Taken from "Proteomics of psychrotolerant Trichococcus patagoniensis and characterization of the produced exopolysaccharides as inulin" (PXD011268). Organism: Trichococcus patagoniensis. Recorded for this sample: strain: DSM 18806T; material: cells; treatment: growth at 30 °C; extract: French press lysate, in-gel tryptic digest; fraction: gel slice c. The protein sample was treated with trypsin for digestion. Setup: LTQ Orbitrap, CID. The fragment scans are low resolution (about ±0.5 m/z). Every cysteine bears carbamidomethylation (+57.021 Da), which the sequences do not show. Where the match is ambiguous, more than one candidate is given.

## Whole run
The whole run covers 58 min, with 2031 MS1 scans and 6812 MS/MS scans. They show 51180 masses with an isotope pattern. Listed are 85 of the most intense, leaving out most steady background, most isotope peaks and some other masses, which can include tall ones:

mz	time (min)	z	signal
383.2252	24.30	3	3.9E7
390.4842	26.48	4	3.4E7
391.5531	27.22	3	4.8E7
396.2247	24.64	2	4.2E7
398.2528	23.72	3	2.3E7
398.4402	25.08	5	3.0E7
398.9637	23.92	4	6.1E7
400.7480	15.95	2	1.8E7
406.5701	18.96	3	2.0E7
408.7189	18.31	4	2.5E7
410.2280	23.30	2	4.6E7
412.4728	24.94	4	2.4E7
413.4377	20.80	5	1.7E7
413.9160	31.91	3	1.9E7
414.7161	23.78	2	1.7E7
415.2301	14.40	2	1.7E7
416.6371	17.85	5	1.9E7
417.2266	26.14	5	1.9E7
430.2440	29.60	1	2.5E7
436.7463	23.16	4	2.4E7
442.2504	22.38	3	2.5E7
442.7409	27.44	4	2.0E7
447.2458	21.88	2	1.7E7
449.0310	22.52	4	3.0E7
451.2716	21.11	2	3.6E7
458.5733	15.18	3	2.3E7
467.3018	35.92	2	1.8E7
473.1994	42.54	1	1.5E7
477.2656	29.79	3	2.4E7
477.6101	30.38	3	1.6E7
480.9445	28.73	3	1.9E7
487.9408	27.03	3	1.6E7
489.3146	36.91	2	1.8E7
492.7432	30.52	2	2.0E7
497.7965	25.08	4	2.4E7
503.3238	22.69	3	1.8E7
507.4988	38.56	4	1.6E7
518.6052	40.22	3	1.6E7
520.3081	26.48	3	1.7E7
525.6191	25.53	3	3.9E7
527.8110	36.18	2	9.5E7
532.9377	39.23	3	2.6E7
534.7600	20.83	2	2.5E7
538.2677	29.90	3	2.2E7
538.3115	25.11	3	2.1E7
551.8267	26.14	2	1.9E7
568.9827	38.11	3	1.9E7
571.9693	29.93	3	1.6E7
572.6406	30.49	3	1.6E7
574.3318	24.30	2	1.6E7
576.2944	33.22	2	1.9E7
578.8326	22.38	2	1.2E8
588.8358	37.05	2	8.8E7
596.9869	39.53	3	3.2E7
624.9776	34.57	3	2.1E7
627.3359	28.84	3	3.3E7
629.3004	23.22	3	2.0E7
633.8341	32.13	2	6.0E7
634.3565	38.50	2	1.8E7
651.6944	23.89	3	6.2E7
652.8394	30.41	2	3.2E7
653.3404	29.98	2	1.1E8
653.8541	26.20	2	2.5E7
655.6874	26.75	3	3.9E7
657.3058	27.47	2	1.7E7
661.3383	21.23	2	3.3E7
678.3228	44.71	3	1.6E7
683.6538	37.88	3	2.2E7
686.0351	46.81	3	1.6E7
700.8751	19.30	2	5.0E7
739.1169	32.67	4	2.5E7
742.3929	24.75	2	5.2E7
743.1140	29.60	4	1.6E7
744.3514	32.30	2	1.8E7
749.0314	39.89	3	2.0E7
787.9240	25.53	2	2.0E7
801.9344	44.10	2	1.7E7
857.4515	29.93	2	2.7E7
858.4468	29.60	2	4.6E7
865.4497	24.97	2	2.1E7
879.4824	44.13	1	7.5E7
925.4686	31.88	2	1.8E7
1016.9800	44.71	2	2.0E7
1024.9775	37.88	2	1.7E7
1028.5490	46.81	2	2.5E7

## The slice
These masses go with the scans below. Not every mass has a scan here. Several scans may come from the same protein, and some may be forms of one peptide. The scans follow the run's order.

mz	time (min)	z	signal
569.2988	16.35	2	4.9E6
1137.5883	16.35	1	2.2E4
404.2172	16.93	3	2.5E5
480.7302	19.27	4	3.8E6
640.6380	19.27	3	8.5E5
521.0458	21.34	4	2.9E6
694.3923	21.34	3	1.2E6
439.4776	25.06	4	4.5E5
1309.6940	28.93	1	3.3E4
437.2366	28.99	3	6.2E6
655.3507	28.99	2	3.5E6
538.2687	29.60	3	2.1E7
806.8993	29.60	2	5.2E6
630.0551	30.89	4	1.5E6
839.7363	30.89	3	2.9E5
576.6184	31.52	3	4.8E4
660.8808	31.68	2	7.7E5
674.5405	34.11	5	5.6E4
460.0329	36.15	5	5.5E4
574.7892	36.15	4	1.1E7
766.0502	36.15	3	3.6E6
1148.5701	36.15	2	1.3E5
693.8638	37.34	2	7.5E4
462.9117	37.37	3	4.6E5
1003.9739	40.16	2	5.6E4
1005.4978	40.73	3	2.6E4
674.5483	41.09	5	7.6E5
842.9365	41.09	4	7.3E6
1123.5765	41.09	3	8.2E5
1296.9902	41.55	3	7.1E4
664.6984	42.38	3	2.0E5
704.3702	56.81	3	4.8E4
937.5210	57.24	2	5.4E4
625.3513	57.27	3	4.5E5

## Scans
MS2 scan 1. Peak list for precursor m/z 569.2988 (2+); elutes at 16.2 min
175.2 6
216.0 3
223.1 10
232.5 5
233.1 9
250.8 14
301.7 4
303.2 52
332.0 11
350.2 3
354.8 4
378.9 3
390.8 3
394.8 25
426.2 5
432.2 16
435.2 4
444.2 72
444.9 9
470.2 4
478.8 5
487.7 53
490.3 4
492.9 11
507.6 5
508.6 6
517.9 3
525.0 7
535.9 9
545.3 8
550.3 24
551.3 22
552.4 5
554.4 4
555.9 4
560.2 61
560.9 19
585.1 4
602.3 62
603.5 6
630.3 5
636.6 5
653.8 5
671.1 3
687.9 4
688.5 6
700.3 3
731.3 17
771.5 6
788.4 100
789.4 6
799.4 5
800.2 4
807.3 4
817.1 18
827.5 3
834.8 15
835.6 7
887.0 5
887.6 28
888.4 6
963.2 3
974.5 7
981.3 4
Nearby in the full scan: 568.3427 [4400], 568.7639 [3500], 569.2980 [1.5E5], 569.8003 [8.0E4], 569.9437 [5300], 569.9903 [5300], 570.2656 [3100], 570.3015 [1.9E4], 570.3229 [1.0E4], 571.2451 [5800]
Best match: YSVGEGIEKR
How sure: 0.99
Other candidates: none close
Ion assignments: 175.2 y1, 223.1 a2, 233.1 b2-H2O, 250.8 b2, 303.2 y2, 332.0 b3-H2O, 350.2 b3, 394.8 y7^2, 432.2 y3, 444.2 y8^2, 487.7 y9^2, 535.9 b5, 545.3 y4, 560.2 parent-H2O^2, 602.3 y5, 603.5 y5 isotope, 731.3 y6, 788.4 y7, 789.4 y7 isotope, 817.1 b8-H2O, 887.6 y8, 888.4 y8 isotope, 974.5 y9

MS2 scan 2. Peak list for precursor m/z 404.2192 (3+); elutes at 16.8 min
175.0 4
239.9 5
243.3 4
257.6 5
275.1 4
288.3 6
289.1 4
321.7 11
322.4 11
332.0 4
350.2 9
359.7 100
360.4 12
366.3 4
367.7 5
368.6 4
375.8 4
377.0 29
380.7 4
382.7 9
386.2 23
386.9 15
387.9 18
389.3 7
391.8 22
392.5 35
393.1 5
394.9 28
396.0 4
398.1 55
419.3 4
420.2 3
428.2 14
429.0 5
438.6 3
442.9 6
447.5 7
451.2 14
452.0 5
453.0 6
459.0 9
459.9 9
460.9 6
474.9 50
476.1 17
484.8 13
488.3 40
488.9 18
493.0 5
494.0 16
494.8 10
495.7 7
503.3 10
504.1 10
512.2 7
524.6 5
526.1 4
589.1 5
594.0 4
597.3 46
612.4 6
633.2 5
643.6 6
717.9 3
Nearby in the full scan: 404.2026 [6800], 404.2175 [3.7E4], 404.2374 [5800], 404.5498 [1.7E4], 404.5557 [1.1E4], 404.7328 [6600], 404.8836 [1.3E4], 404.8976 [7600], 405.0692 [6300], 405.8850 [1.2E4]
Best match: QNLHPM(+15.99)SVLR
How sure: 0.90
Other candidates: none close
Ion assignments: 175.0 y1, 288.3 y2, 359.7 y6^2, 428.2 y7^2, 484.8 y8^2

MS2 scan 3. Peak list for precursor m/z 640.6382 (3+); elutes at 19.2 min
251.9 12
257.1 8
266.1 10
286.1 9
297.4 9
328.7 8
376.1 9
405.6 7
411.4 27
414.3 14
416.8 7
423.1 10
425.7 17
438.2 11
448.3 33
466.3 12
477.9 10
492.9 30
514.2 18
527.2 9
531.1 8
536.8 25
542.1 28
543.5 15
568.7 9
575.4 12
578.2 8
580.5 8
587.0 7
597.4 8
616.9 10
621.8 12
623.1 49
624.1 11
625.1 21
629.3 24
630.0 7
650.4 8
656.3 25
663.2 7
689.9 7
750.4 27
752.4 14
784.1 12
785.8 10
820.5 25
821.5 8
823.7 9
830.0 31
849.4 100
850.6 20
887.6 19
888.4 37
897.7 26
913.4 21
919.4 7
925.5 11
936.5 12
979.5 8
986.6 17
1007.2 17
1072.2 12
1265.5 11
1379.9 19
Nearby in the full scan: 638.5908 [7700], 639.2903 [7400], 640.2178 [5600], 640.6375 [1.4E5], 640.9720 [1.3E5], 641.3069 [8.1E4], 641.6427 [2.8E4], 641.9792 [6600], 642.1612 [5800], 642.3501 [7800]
Best match: YVSRDEVSAEELEHEK
How sure: 0.99
Other candidates: none close
Ion assignments: 376.1 b6^2, 492.9 y8^2, 527.2 y9-H2O^2, 542.1 y4, 568.7 b10^2, 650.4 y11^2, 689.9 b12^2, 750.4 b6, 785.8 y13^2, 820.5 y14-H2O^2, 849.4 b7, 887.6 b15^2, 913.4 y7, 919.4 b8-NH3, 936.5 b8, 979.5 a9, 1265.5 b11

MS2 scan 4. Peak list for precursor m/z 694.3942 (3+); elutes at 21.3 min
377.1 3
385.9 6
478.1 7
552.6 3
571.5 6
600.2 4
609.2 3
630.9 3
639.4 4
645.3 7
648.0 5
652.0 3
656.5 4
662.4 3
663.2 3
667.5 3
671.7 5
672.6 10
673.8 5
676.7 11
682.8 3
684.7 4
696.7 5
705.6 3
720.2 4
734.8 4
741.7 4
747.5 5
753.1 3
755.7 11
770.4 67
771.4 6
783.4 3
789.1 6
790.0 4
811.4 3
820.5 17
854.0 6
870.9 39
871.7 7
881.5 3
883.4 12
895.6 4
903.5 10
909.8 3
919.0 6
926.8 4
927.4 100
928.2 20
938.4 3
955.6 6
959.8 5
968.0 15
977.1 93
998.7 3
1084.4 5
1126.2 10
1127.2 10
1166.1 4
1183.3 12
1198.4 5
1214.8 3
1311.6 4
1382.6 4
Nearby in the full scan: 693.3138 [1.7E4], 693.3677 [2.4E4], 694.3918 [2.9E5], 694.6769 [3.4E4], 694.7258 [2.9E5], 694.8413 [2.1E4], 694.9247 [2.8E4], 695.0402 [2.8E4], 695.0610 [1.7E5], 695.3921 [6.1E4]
Best match: KVLTEQALNEGKPANIVEK
How sure: 0.99
Other candidates: none close
Ion assignments: 571.5 b5, 755.7 y14^2, 770.4 y7 or b7, 820.5 y15^2, 854.0 b16^2, 870.9 y16^2, 881.5 y8-NH3, 883.4 b8, 903.5 b17^2, 927.4 y17^2, 955.6 y9, 968.0 b18^2 or y18-H2O^2, 977.1 y18^2, 1183.3 b11, 1382.6 y13

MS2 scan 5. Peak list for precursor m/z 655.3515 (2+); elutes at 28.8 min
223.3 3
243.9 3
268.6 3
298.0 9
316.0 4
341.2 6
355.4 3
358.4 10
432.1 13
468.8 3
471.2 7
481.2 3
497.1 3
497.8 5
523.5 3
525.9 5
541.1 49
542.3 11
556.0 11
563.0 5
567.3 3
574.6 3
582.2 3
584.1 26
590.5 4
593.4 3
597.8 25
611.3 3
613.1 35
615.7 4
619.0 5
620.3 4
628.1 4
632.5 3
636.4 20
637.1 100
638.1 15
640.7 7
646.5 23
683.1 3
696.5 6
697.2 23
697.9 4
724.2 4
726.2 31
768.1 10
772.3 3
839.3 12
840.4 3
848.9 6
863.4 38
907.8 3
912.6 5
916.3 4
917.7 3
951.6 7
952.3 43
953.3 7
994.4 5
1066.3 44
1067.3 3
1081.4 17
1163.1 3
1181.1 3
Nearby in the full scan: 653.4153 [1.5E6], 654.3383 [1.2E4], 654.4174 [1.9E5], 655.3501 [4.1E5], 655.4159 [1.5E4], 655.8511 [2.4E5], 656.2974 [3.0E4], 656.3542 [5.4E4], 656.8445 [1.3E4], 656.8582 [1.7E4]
Best match: DISMHIAAINPK
How sure: 0.99
Other candidates: none close
Ion assignments: 243.9 y2, 298.0 b3-H2O, 316.0 b3, 432.1 y8^2, 471.2 y4, 497.8 y9^2, 541.1 y10^2, 556.0 a5, 584.1 b5, 597.8 y11^2, 613.1 y6, 646.5 parent-H2O^2, 697.2 b6, 726.2 y7, 768.1 b7, 839.3 b8, 840.4 b8 isotope, 863.4 y8, 952.3 b9, 953.3 b9 isotope, 994.4 y9, 1066.3 b10, 1067.3 b10 isotope, 1081.4 y10

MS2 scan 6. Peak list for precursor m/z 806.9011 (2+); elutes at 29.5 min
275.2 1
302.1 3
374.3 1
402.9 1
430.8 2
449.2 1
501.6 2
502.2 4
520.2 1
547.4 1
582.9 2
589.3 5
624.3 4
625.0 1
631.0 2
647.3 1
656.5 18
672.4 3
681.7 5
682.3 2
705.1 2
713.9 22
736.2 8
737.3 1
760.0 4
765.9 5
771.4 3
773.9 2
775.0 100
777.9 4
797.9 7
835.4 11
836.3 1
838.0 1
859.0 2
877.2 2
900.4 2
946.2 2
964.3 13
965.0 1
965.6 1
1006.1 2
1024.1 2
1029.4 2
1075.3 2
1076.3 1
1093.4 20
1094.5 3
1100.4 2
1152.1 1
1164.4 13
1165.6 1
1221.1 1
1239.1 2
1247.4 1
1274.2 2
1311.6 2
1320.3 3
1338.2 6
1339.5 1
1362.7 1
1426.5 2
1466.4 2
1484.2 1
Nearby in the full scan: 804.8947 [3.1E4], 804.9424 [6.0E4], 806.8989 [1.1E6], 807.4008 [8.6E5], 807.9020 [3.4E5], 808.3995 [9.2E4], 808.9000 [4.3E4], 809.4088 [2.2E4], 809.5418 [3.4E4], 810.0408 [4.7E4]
Best match: SVDFAEEVM(+15.99)SQVKK
How sure: 0.99
Other candidates: none close
Ion assignments: 302.1 b3, 582.9 y10^2, 589.3 y5, 631.0 b6-H2O, 656.5 y11^2, 713.9 y12^2, 736.2 y6, 737.3 y6 isotope, 760.0 b7-H2O, 797.9 parent-H2O^2, 835.4 y7, 836.3 y7 isotope, 877.2 b8, 964.3 y8, 1075.3 y9-H2O, 1076.3 y9-H2O isotope, 1093.4 y9, 1094.5 y9 isotope, 1164.4 y10, 1311.6 y11, 1320.3 b12-H2O, 1426.5 y12

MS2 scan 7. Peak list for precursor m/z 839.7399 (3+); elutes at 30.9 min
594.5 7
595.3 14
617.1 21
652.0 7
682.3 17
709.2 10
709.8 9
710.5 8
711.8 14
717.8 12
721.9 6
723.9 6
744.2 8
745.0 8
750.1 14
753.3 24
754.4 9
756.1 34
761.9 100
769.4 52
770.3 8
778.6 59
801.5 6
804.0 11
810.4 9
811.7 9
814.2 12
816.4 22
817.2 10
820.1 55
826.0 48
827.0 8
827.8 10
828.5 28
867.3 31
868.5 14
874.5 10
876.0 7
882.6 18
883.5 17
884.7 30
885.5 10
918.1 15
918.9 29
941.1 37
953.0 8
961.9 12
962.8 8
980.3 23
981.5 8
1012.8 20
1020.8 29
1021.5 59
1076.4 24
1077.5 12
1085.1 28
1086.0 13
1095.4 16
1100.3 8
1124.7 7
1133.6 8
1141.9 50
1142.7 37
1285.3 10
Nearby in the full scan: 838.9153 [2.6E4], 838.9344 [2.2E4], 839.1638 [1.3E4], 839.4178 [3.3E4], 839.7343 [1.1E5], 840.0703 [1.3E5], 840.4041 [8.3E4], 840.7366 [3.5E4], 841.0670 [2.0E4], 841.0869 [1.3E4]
Best match: AYNQCLVLHADHDLNASTFTAR
How sure: 0.99
Other candidates: none close
Ion assignments: 595.3 y5, 617.1 y11^2, 682.3 y6, 709.8 y13^2, 711.8 b12^2, 723.9 y19^3, 750.1 b6, 753.3 y7, 754.4 y7 isotope, 761.9 y20^3, 769.4 b13^2, 778.6 y14^2, 826.0 b14^2, 867.3 y8, 884.7 y16^2, 941.1 y17^2, 953.0 b17-H2O^2, 961.9 b17^2, 980.3 y9, 981.5 y9 isotope, 1021.5 y18^2, 1085.1 y19^2, 1095.4 y10, 1141.9 y20^2, 1285.3 b11

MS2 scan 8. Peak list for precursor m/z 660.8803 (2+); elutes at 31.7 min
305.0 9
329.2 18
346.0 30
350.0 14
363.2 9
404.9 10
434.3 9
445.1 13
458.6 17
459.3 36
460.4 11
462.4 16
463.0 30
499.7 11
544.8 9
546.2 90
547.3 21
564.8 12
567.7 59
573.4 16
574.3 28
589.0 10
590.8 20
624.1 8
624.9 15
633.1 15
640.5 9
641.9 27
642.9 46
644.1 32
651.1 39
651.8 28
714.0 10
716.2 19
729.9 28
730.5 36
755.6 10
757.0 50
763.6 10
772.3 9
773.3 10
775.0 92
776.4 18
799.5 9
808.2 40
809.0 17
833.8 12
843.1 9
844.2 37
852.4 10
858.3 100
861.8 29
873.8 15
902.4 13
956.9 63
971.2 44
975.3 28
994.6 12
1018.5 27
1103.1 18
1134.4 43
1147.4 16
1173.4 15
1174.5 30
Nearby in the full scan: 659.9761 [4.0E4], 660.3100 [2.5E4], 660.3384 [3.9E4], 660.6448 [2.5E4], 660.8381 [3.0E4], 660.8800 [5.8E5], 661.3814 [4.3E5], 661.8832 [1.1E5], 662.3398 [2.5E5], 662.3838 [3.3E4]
Best match: SVYIQAISIQAK
How sure: 0.99
Other candidates: none close
Ion assignments: 346.0 y3, 350.0 b3, 445.1 b4-H2O, 459.3 y4, 460.4 y4 isotope, 463.0 b4, 546.2 y5, 547.3 y5 isotope, 567.7 y10^2, 651.8 parent-H2O^2, 730.5 y7, 775.0 b7, 844.2 b8-H2O, 858.3 y8, 971.2 y9, 975.3 b9, 1134.4 y10, 1174.5 b11

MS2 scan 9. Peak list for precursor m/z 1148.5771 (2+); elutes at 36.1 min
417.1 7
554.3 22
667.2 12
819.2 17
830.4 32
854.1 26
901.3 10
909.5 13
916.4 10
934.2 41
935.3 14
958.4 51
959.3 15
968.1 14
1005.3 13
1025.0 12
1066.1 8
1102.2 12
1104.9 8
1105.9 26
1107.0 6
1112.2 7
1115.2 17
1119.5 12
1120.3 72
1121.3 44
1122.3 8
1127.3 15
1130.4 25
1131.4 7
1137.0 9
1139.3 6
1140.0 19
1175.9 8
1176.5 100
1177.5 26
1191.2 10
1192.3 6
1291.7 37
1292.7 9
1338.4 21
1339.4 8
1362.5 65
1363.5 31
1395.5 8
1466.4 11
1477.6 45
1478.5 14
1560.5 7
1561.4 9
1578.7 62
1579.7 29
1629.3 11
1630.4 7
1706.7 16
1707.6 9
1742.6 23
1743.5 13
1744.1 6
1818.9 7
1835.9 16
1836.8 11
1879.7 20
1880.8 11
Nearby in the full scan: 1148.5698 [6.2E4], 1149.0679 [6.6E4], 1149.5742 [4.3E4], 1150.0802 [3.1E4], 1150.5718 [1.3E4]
Best match: FTIVEKTDADAFGAYLHQGGR
How sure: 0.99
Other candidates: none close
Ion assignments: 417.1 y4, 554.3 y5, 667.2 y6, 819.2 b7, 830.4 y7, 854.1 y16^2, 901.3 y8, 909.5 y17-H2O^2, 916.4 b8-H2O, 934.2 b8, 935.3 b8 isotope, 958.4 y9, 959.3 y9 isotope, 968.1 y18^2, 1005.3 b9, 1066.1 y20-H2O^2, 1120.3 b10, 1121.3 b10 isotope, 1139.3 parent-H2O^2, 1176.5 y11, 1177.5 y11 isotope, 1291.7 y12, 1292.7 y12 isotope, 1338.4 b12, 1339.4 b12 isotope, 1362.5 y13, 1363.5 y13 isotope, 1395.5 b13, 1477.6 y14, 1478.5 y14 isotope, 1560.5 y15-H2O, 1578.7 y15, 1579.7 y15 isotope, 1706.7 y16, 1707.6 y16 isotope, 1742.6 b16, 1743.5 b16 isotope, 1818.9 y17-NH3, 1835.9 y17, 1836.8 y17 isotope, 1879.7 b17, 1880.8 b17 isotope

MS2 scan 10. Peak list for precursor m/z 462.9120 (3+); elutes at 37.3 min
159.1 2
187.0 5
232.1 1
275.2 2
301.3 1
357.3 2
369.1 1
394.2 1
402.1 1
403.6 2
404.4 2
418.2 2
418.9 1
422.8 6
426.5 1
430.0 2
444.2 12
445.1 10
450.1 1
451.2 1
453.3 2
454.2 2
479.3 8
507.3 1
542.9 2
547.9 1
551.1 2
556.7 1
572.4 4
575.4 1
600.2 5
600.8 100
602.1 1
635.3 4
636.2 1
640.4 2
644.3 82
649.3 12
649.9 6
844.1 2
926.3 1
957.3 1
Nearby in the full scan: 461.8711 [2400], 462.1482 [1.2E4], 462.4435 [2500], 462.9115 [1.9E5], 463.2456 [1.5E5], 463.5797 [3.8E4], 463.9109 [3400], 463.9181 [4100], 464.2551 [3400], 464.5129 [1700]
Best match: VSGWLGHVFEQK
How sure: 0.99
Other candidates: none close
Ion assignments: 187.0 b2, 275.2 y2, 422.8 y7^2, 479.3 y8^2, 551.1 y4, 572.4 y9^2, 600.2 b6, 600.8 y10^2, 635.3 y11-H2O^2, 644.3 y11^2

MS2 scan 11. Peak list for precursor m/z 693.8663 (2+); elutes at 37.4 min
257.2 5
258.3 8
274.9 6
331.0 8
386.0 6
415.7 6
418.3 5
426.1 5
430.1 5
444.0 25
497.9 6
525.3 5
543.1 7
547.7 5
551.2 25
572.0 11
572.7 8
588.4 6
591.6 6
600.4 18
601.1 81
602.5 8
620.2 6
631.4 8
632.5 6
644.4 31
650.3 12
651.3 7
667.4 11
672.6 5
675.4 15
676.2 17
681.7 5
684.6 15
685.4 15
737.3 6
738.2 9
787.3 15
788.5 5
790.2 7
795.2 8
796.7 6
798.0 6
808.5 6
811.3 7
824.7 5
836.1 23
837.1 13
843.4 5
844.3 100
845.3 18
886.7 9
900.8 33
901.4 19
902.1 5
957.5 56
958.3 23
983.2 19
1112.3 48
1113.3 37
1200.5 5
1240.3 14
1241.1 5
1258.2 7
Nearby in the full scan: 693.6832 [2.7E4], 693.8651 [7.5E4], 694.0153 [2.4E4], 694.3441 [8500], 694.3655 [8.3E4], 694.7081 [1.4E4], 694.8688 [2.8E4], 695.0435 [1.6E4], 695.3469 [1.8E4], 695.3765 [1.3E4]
Same neutral mass as scan 10, in a different charge state and at about the same time. Recurring here: that scan's b6, y2, y4, y9^2, y10^2 and y11^2.
Best match: VSGWLGHVFEQK
How sure: 0.99
Other candidates: none close
Ion assignments: 257.2 y2-H2O, 274.9 y2, 386.0 y3-H2O, 430.1 b4, 525.3 b5-H2O, 543.1 b5, 551.2 y4, 572.7 y9^2, 600.4 b6, 601.1 y10^2, 644.4 y11^2, 650.3 y5, 651.3 y5 isotope, 684.6 parent-H2O^2, 737.3 b7, 787.3 y6, 788.5 y6 isotope, 836.1 b8, 837.1 b8 isotope, 844.3 y7, 845.3 y7 isotope, 957.5 y8, 958.3 y8 isotope, 983.2 b9, 1112.3 b10, 1113.3 b10 isotope, 1200.5 y10, 1240.3 b11, 1241.1 b11 isotope

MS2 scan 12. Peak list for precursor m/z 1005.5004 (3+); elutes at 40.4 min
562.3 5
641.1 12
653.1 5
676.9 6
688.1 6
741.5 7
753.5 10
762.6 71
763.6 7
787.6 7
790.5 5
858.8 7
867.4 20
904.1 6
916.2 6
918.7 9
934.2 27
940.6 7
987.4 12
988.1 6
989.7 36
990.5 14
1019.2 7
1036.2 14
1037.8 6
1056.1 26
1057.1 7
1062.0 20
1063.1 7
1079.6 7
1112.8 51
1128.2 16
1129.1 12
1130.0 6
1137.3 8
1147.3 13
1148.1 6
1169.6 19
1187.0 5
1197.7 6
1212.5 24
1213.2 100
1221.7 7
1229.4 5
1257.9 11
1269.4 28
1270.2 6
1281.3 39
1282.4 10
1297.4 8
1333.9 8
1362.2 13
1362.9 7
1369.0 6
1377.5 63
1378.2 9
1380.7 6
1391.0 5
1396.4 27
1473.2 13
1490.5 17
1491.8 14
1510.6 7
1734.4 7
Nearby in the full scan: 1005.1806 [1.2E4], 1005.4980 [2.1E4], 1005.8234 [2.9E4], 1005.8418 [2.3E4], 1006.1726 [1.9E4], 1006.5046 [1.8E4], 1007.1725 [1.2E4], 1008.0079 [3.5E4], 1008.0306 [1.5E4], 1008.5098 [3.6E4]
Best match: FLSEISLNDQPFVKDPDQ(+0.98)TVSQYAGSK
How sure: 0.65
Other candidates: FLSEISLNDQPFVKDPDQTVSQ(+0.98)YAGSK (0.25)
The doubt is over which residue is modified.
Ion assignments for the leading candidate: 641.1 y12^2, 653.1 y6, 762.6 y14^2, 867.4 b15^2, 904.1 b8, 918.7 y25^3, 934.2 y17^2, 989.7 y18-H2O^2 or y18-NH3^2, 1019.2 b9, 1037.8 b18^2, 1056.1 y19^2, 1112.8 y20^2, 1147.3 b10, 1169.6 y21^2, 1213.2 y22^2, 1269.4 y23^2, 1281.3 y12, 1282.4 y12 isotope, 1333.9 y24^2, 1362.2 b24^2, 1377.5 y25^2, 1391.0 b25^2, 1396.4 y13, 1490.5 b13

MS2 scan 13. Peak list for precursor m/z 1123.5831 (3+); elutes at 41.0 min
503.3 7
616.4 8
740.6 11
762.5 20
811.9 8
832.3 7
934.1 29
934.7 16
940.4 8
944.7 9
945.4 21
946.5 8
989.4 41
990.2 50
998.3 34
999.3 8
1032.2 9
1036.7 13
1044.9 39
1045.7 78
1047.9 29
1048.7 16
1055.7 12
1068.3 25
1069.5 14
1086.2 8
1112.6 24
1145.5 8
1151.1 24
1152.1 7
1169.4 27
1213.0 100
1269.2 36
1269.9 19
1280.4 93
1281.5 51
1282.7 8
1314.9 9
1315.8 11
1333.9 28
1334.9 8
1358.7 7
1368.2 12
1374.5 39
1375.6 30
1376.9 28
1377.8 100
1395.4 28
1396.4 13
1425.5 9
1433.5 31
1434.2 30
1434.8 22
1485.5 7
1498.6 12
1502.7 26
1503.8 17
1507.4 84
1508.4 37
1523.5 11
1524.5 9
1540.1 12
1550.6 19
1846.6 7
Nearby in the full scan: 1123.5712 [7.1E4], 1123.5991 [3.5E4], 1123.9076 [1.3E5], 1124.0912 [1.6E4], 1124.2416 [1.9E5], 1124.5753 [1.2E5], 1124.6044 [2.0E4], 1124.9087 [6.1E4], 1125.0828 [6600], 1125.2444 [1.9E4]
Best match: LNKFLSEISLNDQPFVKDPDQTVSQYAGSK
How sure: 0.99
Other candidates: none close
Ion assignments: 503.3 b4, 616.4 b5, 762.5 y14^2, 811.9 y15^2, 832.3 b7, 934.1 y17^2, 940.4 y9, 945.4 b8, 946.5 b8 isotope, 998.3 y18^2, 1032.2 b9, 1044.9 b18^2, 1045.7 b28^3, 1047.9 y28^3, 1055.7 y19^2, 1068.3 y10, 1069.5 y10 isotope, 1112.6 y20^2, 1145.5 b10, 1151.1 b20^2, 1169.4 y21^2, 1213.0 y22^2, 1269.2 y23^2, 1280.4 y12, 1281.5 y12 isotope, 1314.9 b23^2, 1333.9 y24^2, 1358.7 b24^2, 1374.5 b12, 1375.6 b12 isotope, 1376.9 y25^2, 1395.4 y13, 1396.4 y13 isotope, 1433.5 y26^2, 1485.5 b13-NH3, 1502.7 b13, 1503.8 b13 isotope, 1507.4 y27^2, 1523.5 y14, 1524.5 y14 isotope, 1540.1 b27^2

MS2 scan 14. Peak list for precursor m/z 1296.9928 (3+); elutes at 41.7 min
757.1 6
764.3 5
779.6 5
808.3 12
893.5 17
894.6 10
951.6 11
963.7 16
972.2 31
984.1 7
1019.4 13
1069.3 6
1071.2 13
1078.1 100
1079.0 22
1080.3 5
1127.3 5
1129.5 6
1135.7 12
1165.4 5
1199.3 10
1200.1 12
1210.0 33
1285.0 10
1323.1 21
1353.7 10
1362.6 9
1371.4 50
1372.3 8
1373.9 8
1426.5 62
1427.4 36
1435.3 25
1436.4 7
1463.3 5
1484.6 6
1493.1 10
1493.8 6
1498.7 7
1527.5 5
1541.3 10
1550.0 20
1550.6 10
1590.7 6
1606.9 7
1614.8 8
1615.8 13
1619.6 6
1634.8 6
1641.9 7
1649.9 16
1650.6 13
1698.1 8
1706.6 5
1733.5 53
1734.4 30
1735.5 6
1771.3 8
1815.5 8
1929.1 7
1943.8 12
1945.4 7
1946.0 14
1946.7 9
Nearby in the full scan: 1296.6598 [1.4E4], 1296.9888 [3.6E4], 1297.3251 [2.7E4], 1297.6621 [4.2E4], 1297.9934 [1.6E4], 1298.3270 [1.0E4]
Best match: FLSEISLNDQPFVKDPDQTVSQYAGSKGGAVTSFVR as its M+1 isotope
How sure: 0.55
Other candidates: FLSEISLNDQPFVKDPDQTVSQ(+0.98)YAGSKGGAVTSFVR (0.20); FLSEISLNDQPFVKDPDQ(+0.98)TVSQYAGSKGGAVTSFVR (0.10); other (0.15)
Ion assignments for the leading candidate: 764.3 y15^2, 779.6 y7, 893.5 y9, 894.6 y9 isotope, 972.2 y19^2, 1019.4 b9, 1071.2 y30^3, 1078.1 y21^2, 1129.5 b10-H2O, 1135.7 y22^2, 1165.4 y12, 1200.1 y23^2 or b34-NH3^3, 1210.0 y34^3, 1323.1 y25^2, 1371.4 y26^2, 1435.3 y27^2, 1493.1 y28^2, 1527.5 y15, 1550.0 y29^2, 1614.8 y16, 1649.9 y31^2, 1706.6 y32^2, 1771.3 y33^2, 1946.0 b17

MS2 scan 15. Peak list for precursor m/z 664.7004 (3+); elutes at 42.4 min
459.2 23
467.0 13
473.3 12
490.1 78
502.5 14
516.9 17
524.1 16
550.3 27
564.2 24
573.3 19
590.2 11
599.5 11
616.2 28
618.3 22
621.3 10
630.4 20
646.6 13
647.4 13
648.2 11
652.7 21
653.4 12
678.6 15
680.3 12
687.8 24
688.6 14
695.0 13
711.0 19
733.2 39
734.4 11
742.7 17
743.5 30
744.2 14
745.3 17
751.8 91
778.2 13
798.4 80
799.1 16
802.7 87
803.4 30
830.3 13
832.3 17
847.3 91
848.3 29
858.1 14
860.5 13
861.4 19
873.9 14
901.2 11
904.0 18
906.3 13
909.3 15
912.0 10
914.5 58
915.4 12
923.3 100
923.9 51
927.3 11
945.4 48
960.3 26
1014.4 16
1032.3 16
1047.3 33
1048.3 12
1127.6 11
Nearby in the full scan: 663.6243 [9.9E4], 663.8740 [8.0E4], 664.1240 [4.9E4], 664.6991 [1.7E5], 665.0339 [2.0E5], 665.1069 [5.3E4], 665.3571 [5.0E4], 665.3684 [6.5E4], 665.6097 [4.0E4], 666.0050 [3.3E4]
Compared with scan 13, the neutral mass is about 1376.65 Da lighter. Recurring here: that scan's b5, b7 and b8. Moved by the same mass, divided by the ion's charge: that scan's y26^2 to 745.3 (y13^2 here).
Best match: LNKFLSEISLNDQPFVK
How sure: 0.99
Other candidates: none close
Ion assignments: 473.3 b8^2, 490.1 y4, 516.9 b9^2, 524.1 y9^2, 573.3 b10^2, 616.2 b5, 618.3 y5, 630.4 b11^2, 687.8 b12^2, 733.2 y6, 745.3 y13^2, 751.8 b13^2, 830.3 y7-NH3, 832.3 b7, 847.3 y7, 848.3 y7 isotope, 873.9 b15^2 or y15-H2O^2, 914.5 b16-H2O^2, 923.3 b16^2, 945.4 b8, 1014.4 b9-H2O, 1047.3 y9, 1048.3 y9 isotope

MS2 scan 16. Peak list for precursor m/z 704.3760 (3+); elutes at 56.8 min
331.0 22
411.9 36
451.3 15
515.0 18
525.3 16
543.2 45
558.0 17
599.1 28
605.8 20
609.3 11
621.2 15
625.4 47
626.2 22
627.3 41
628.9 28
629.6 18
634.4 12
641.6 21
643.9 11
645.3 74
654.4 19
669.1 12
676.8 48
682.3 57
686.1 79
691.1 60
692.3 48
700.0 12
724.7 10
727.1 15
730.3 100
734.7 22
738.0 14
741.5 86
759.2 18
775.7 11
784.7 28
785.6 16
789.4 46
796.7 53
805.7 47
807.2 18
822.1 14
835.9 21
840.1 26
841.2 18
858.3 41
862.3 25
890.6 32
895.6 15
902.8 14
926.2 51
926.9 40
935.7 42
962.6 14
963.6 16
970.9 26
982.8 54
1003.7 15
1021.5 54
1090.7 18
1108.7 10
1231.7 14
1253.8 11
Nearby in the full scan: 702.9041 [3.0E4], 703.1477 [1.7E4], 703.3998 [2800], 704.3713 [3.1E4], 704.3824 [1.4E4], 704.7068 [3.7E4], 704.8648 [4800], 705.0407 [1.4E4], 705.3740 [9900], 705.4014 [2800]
Best match: VAASTLTDVYSCITGAIGALK
How sure: 0.99
Other candidates: none close
Ion assignments: 331.0 y3, 525.3 b6-H2O, 543.2 b6, 627.3 y12^2, 676.8 y13^2, 682.3 b13-H2O^2, 691.1 b13^2, 730.3 y8, 734.7 y14^2, 759.2 b8, 784.7 y15^2, 805.7 b16^2, 858.3 b9, 862.3 b17^2, 890.6 b18^2, 926.2 b19^2, 935.7 y18^2, 970.9 y19^2, 982.8 b20^2, 1021.5 b10, 1090.7 y11

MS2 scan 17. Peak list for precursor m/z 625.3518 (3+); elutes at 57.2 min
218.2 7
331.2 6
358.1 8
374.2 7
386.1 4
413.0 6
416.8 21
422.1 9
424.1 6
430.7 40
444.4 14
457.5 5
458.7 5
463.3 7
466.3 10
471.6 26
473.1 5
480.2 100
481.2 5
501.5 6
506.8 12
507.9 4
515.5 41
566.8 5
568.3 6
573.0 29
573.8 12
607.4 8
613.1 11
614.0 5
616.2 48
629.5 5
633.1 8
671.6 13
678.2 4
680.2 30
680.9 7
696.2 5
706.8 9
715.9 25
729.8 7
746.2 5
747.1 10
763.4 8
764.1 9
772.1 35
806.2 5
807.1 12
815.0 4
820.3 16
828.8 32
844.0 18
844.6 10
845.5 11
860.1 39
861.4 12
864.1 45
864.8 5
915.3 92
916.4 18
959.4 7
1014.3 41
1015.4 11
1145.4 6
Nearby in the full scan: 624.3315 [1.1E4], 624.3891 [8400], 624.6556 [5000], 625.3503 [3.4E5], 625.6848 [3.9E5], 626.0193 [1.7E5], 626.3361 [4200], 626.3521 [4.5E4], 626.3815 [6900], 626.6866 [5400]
Best match: NDKFQNLVADITAIIAK
How sure: 0.99
Other candidates: none close
Ion assignments: 358.1 b3, 374.2 b6^2, 430.7 b7^2, 471.6 b8-NH3^2 or b8-H2O^2, 480.2 b8^2, 506.8 b9-H2O^2, 515.5 b9^2, 573.0 b10^2, 616.2 y6, 629.5 b11^2, 633.1 b5, 671.6 b12-NH3^2 or b12-H2O^2, 680.2 b12^2, 706.8 b13-H2O^2, 715.9 b13^2, 747.1 b6, 772.1 b14^2, 820.3 b15-NH3^2 or b15-H2O^2, 828.8 b15^2, 860.1 b7, 864.1 b16^2, 915.3 y9, 916.4 y9 isotope, 959.4 b8, 1014.3 y10, 1015.4 y10 isotope, 1145.4 b10

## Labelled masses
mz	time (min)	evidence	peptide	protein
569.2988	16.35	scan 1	YSVGEGIEKR	tsf
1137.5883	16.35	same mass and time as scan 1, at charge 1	YSVGEGIEKR	tsf
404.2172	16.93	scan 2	QNLHPM(+15.99)SVLR	Citrate synthase (A0A2T5IRC6)
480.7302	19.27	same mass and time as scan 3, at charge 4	YVSRDEVSAEELEHEK	tsf
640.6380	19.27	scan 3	YVSRDEVSAEELEHEK	tsf
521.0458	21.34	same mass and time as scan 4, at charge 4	KVLTEQALNEGKPANIVEK	tsf
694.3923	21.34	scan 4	KVLTEQALNEGKPANIVEK	tsf
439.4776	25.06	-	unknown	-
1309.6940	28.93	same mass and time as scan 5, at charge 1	DISMHIAAINPK	tsf
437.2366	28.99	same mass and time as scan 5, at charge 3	DISMHIAAINPK	tsf
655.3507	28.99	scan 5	DISMHIAAINPK	tsf
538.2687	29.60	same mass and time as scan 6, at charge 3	SVDFAEEVM(+15.99)SQVKK	tsf
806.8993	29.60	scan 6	SVDFAEEVM(+15.99)SQVKK	tsf
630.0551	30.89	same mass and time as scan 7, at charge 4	AYNQCLVLHADHDLNASTFTAR	Citrate synthase (A0A2T5IRC6)
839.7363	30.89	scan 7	AYNQCLVLHADHDLNASTFTAR	Citrate synthase (A0A2T5IRC6)
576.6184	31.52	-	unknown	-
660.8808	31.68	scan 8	SVYIQAISIQAK	Citrate synthase (A0A2T5IRC6)
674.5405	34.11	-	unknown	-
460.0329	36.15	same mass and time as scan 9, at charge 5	FTIVEKTDADAFGAYLHQGGR	tsf
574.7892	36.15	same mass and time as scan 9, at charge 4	FTIVEKTDADAFGAYLHQGGR	tsf
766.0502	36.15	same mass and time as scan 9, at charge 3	FTIVEKTDADAFGAYLHQGGR	tsf
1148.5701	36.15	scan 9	FTIVEKTDADAFGAYLHQGGR	tsf
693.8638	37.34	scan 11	VSGWLGHVFEQK	Citrate synthase (A0A2T5IRC6)
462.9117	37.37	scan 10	VSGWLGHVFEQK	Citrate synthase (A0A2T5IRC6)
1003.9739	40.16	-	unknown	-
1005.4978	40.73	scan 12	FLSEISLNDQPFVKDPDQ(+0.98)TVSQYAGSK (site uncertain)	tsf
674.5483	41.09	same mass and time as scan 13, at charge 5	LNKFLSEISLNDQPFVKDPDQTVSQYAGSK	tsf
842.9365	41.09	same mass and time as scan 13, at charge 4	LNKFLSEISLNDQPFVKDPDQTVSQYAGSK	tsf
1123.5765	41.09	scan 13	LNKFLSEISLNDQPFVKDPDQTVSQYAGSK	tsf
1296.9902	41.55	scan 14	FLSEISLNDQPFVKDPDQTVSQYAGSKGGAVTSFVR as its M+1 isotope (modification uncertain)	tsf
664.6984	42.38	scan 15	LNKFLSEISLNDQPFVK	tsf
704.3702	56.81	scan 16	VAASTLTDVYSCITGAIGALK	Citrate synthase (A0A2T5IRC6)
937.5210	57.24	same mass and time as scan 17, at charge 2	NDKFQNLVADITAIIAK	tsf
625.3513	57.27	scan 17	NDKFQNLVADITAIIAK	tsf

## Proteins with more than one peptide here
- Scans 1, 3, 4, 5, 6, 9, 12, 13, 14, 15 and 17: 11 peptides of Elongation factor Ts (tsf, A0A2T5IK99). These scans cover residues 86-102, 141-161, 179-225 and 231-293 of its 293 residues.
- Scans 2, 7, 8, 10, 11 and 16: 5 peptides of Citrate synthase (C8U37_101224, A0A2T5IRC6). These scans cover residues 87-96, 116-127, 173-215 and 337-348 of its 382 residues.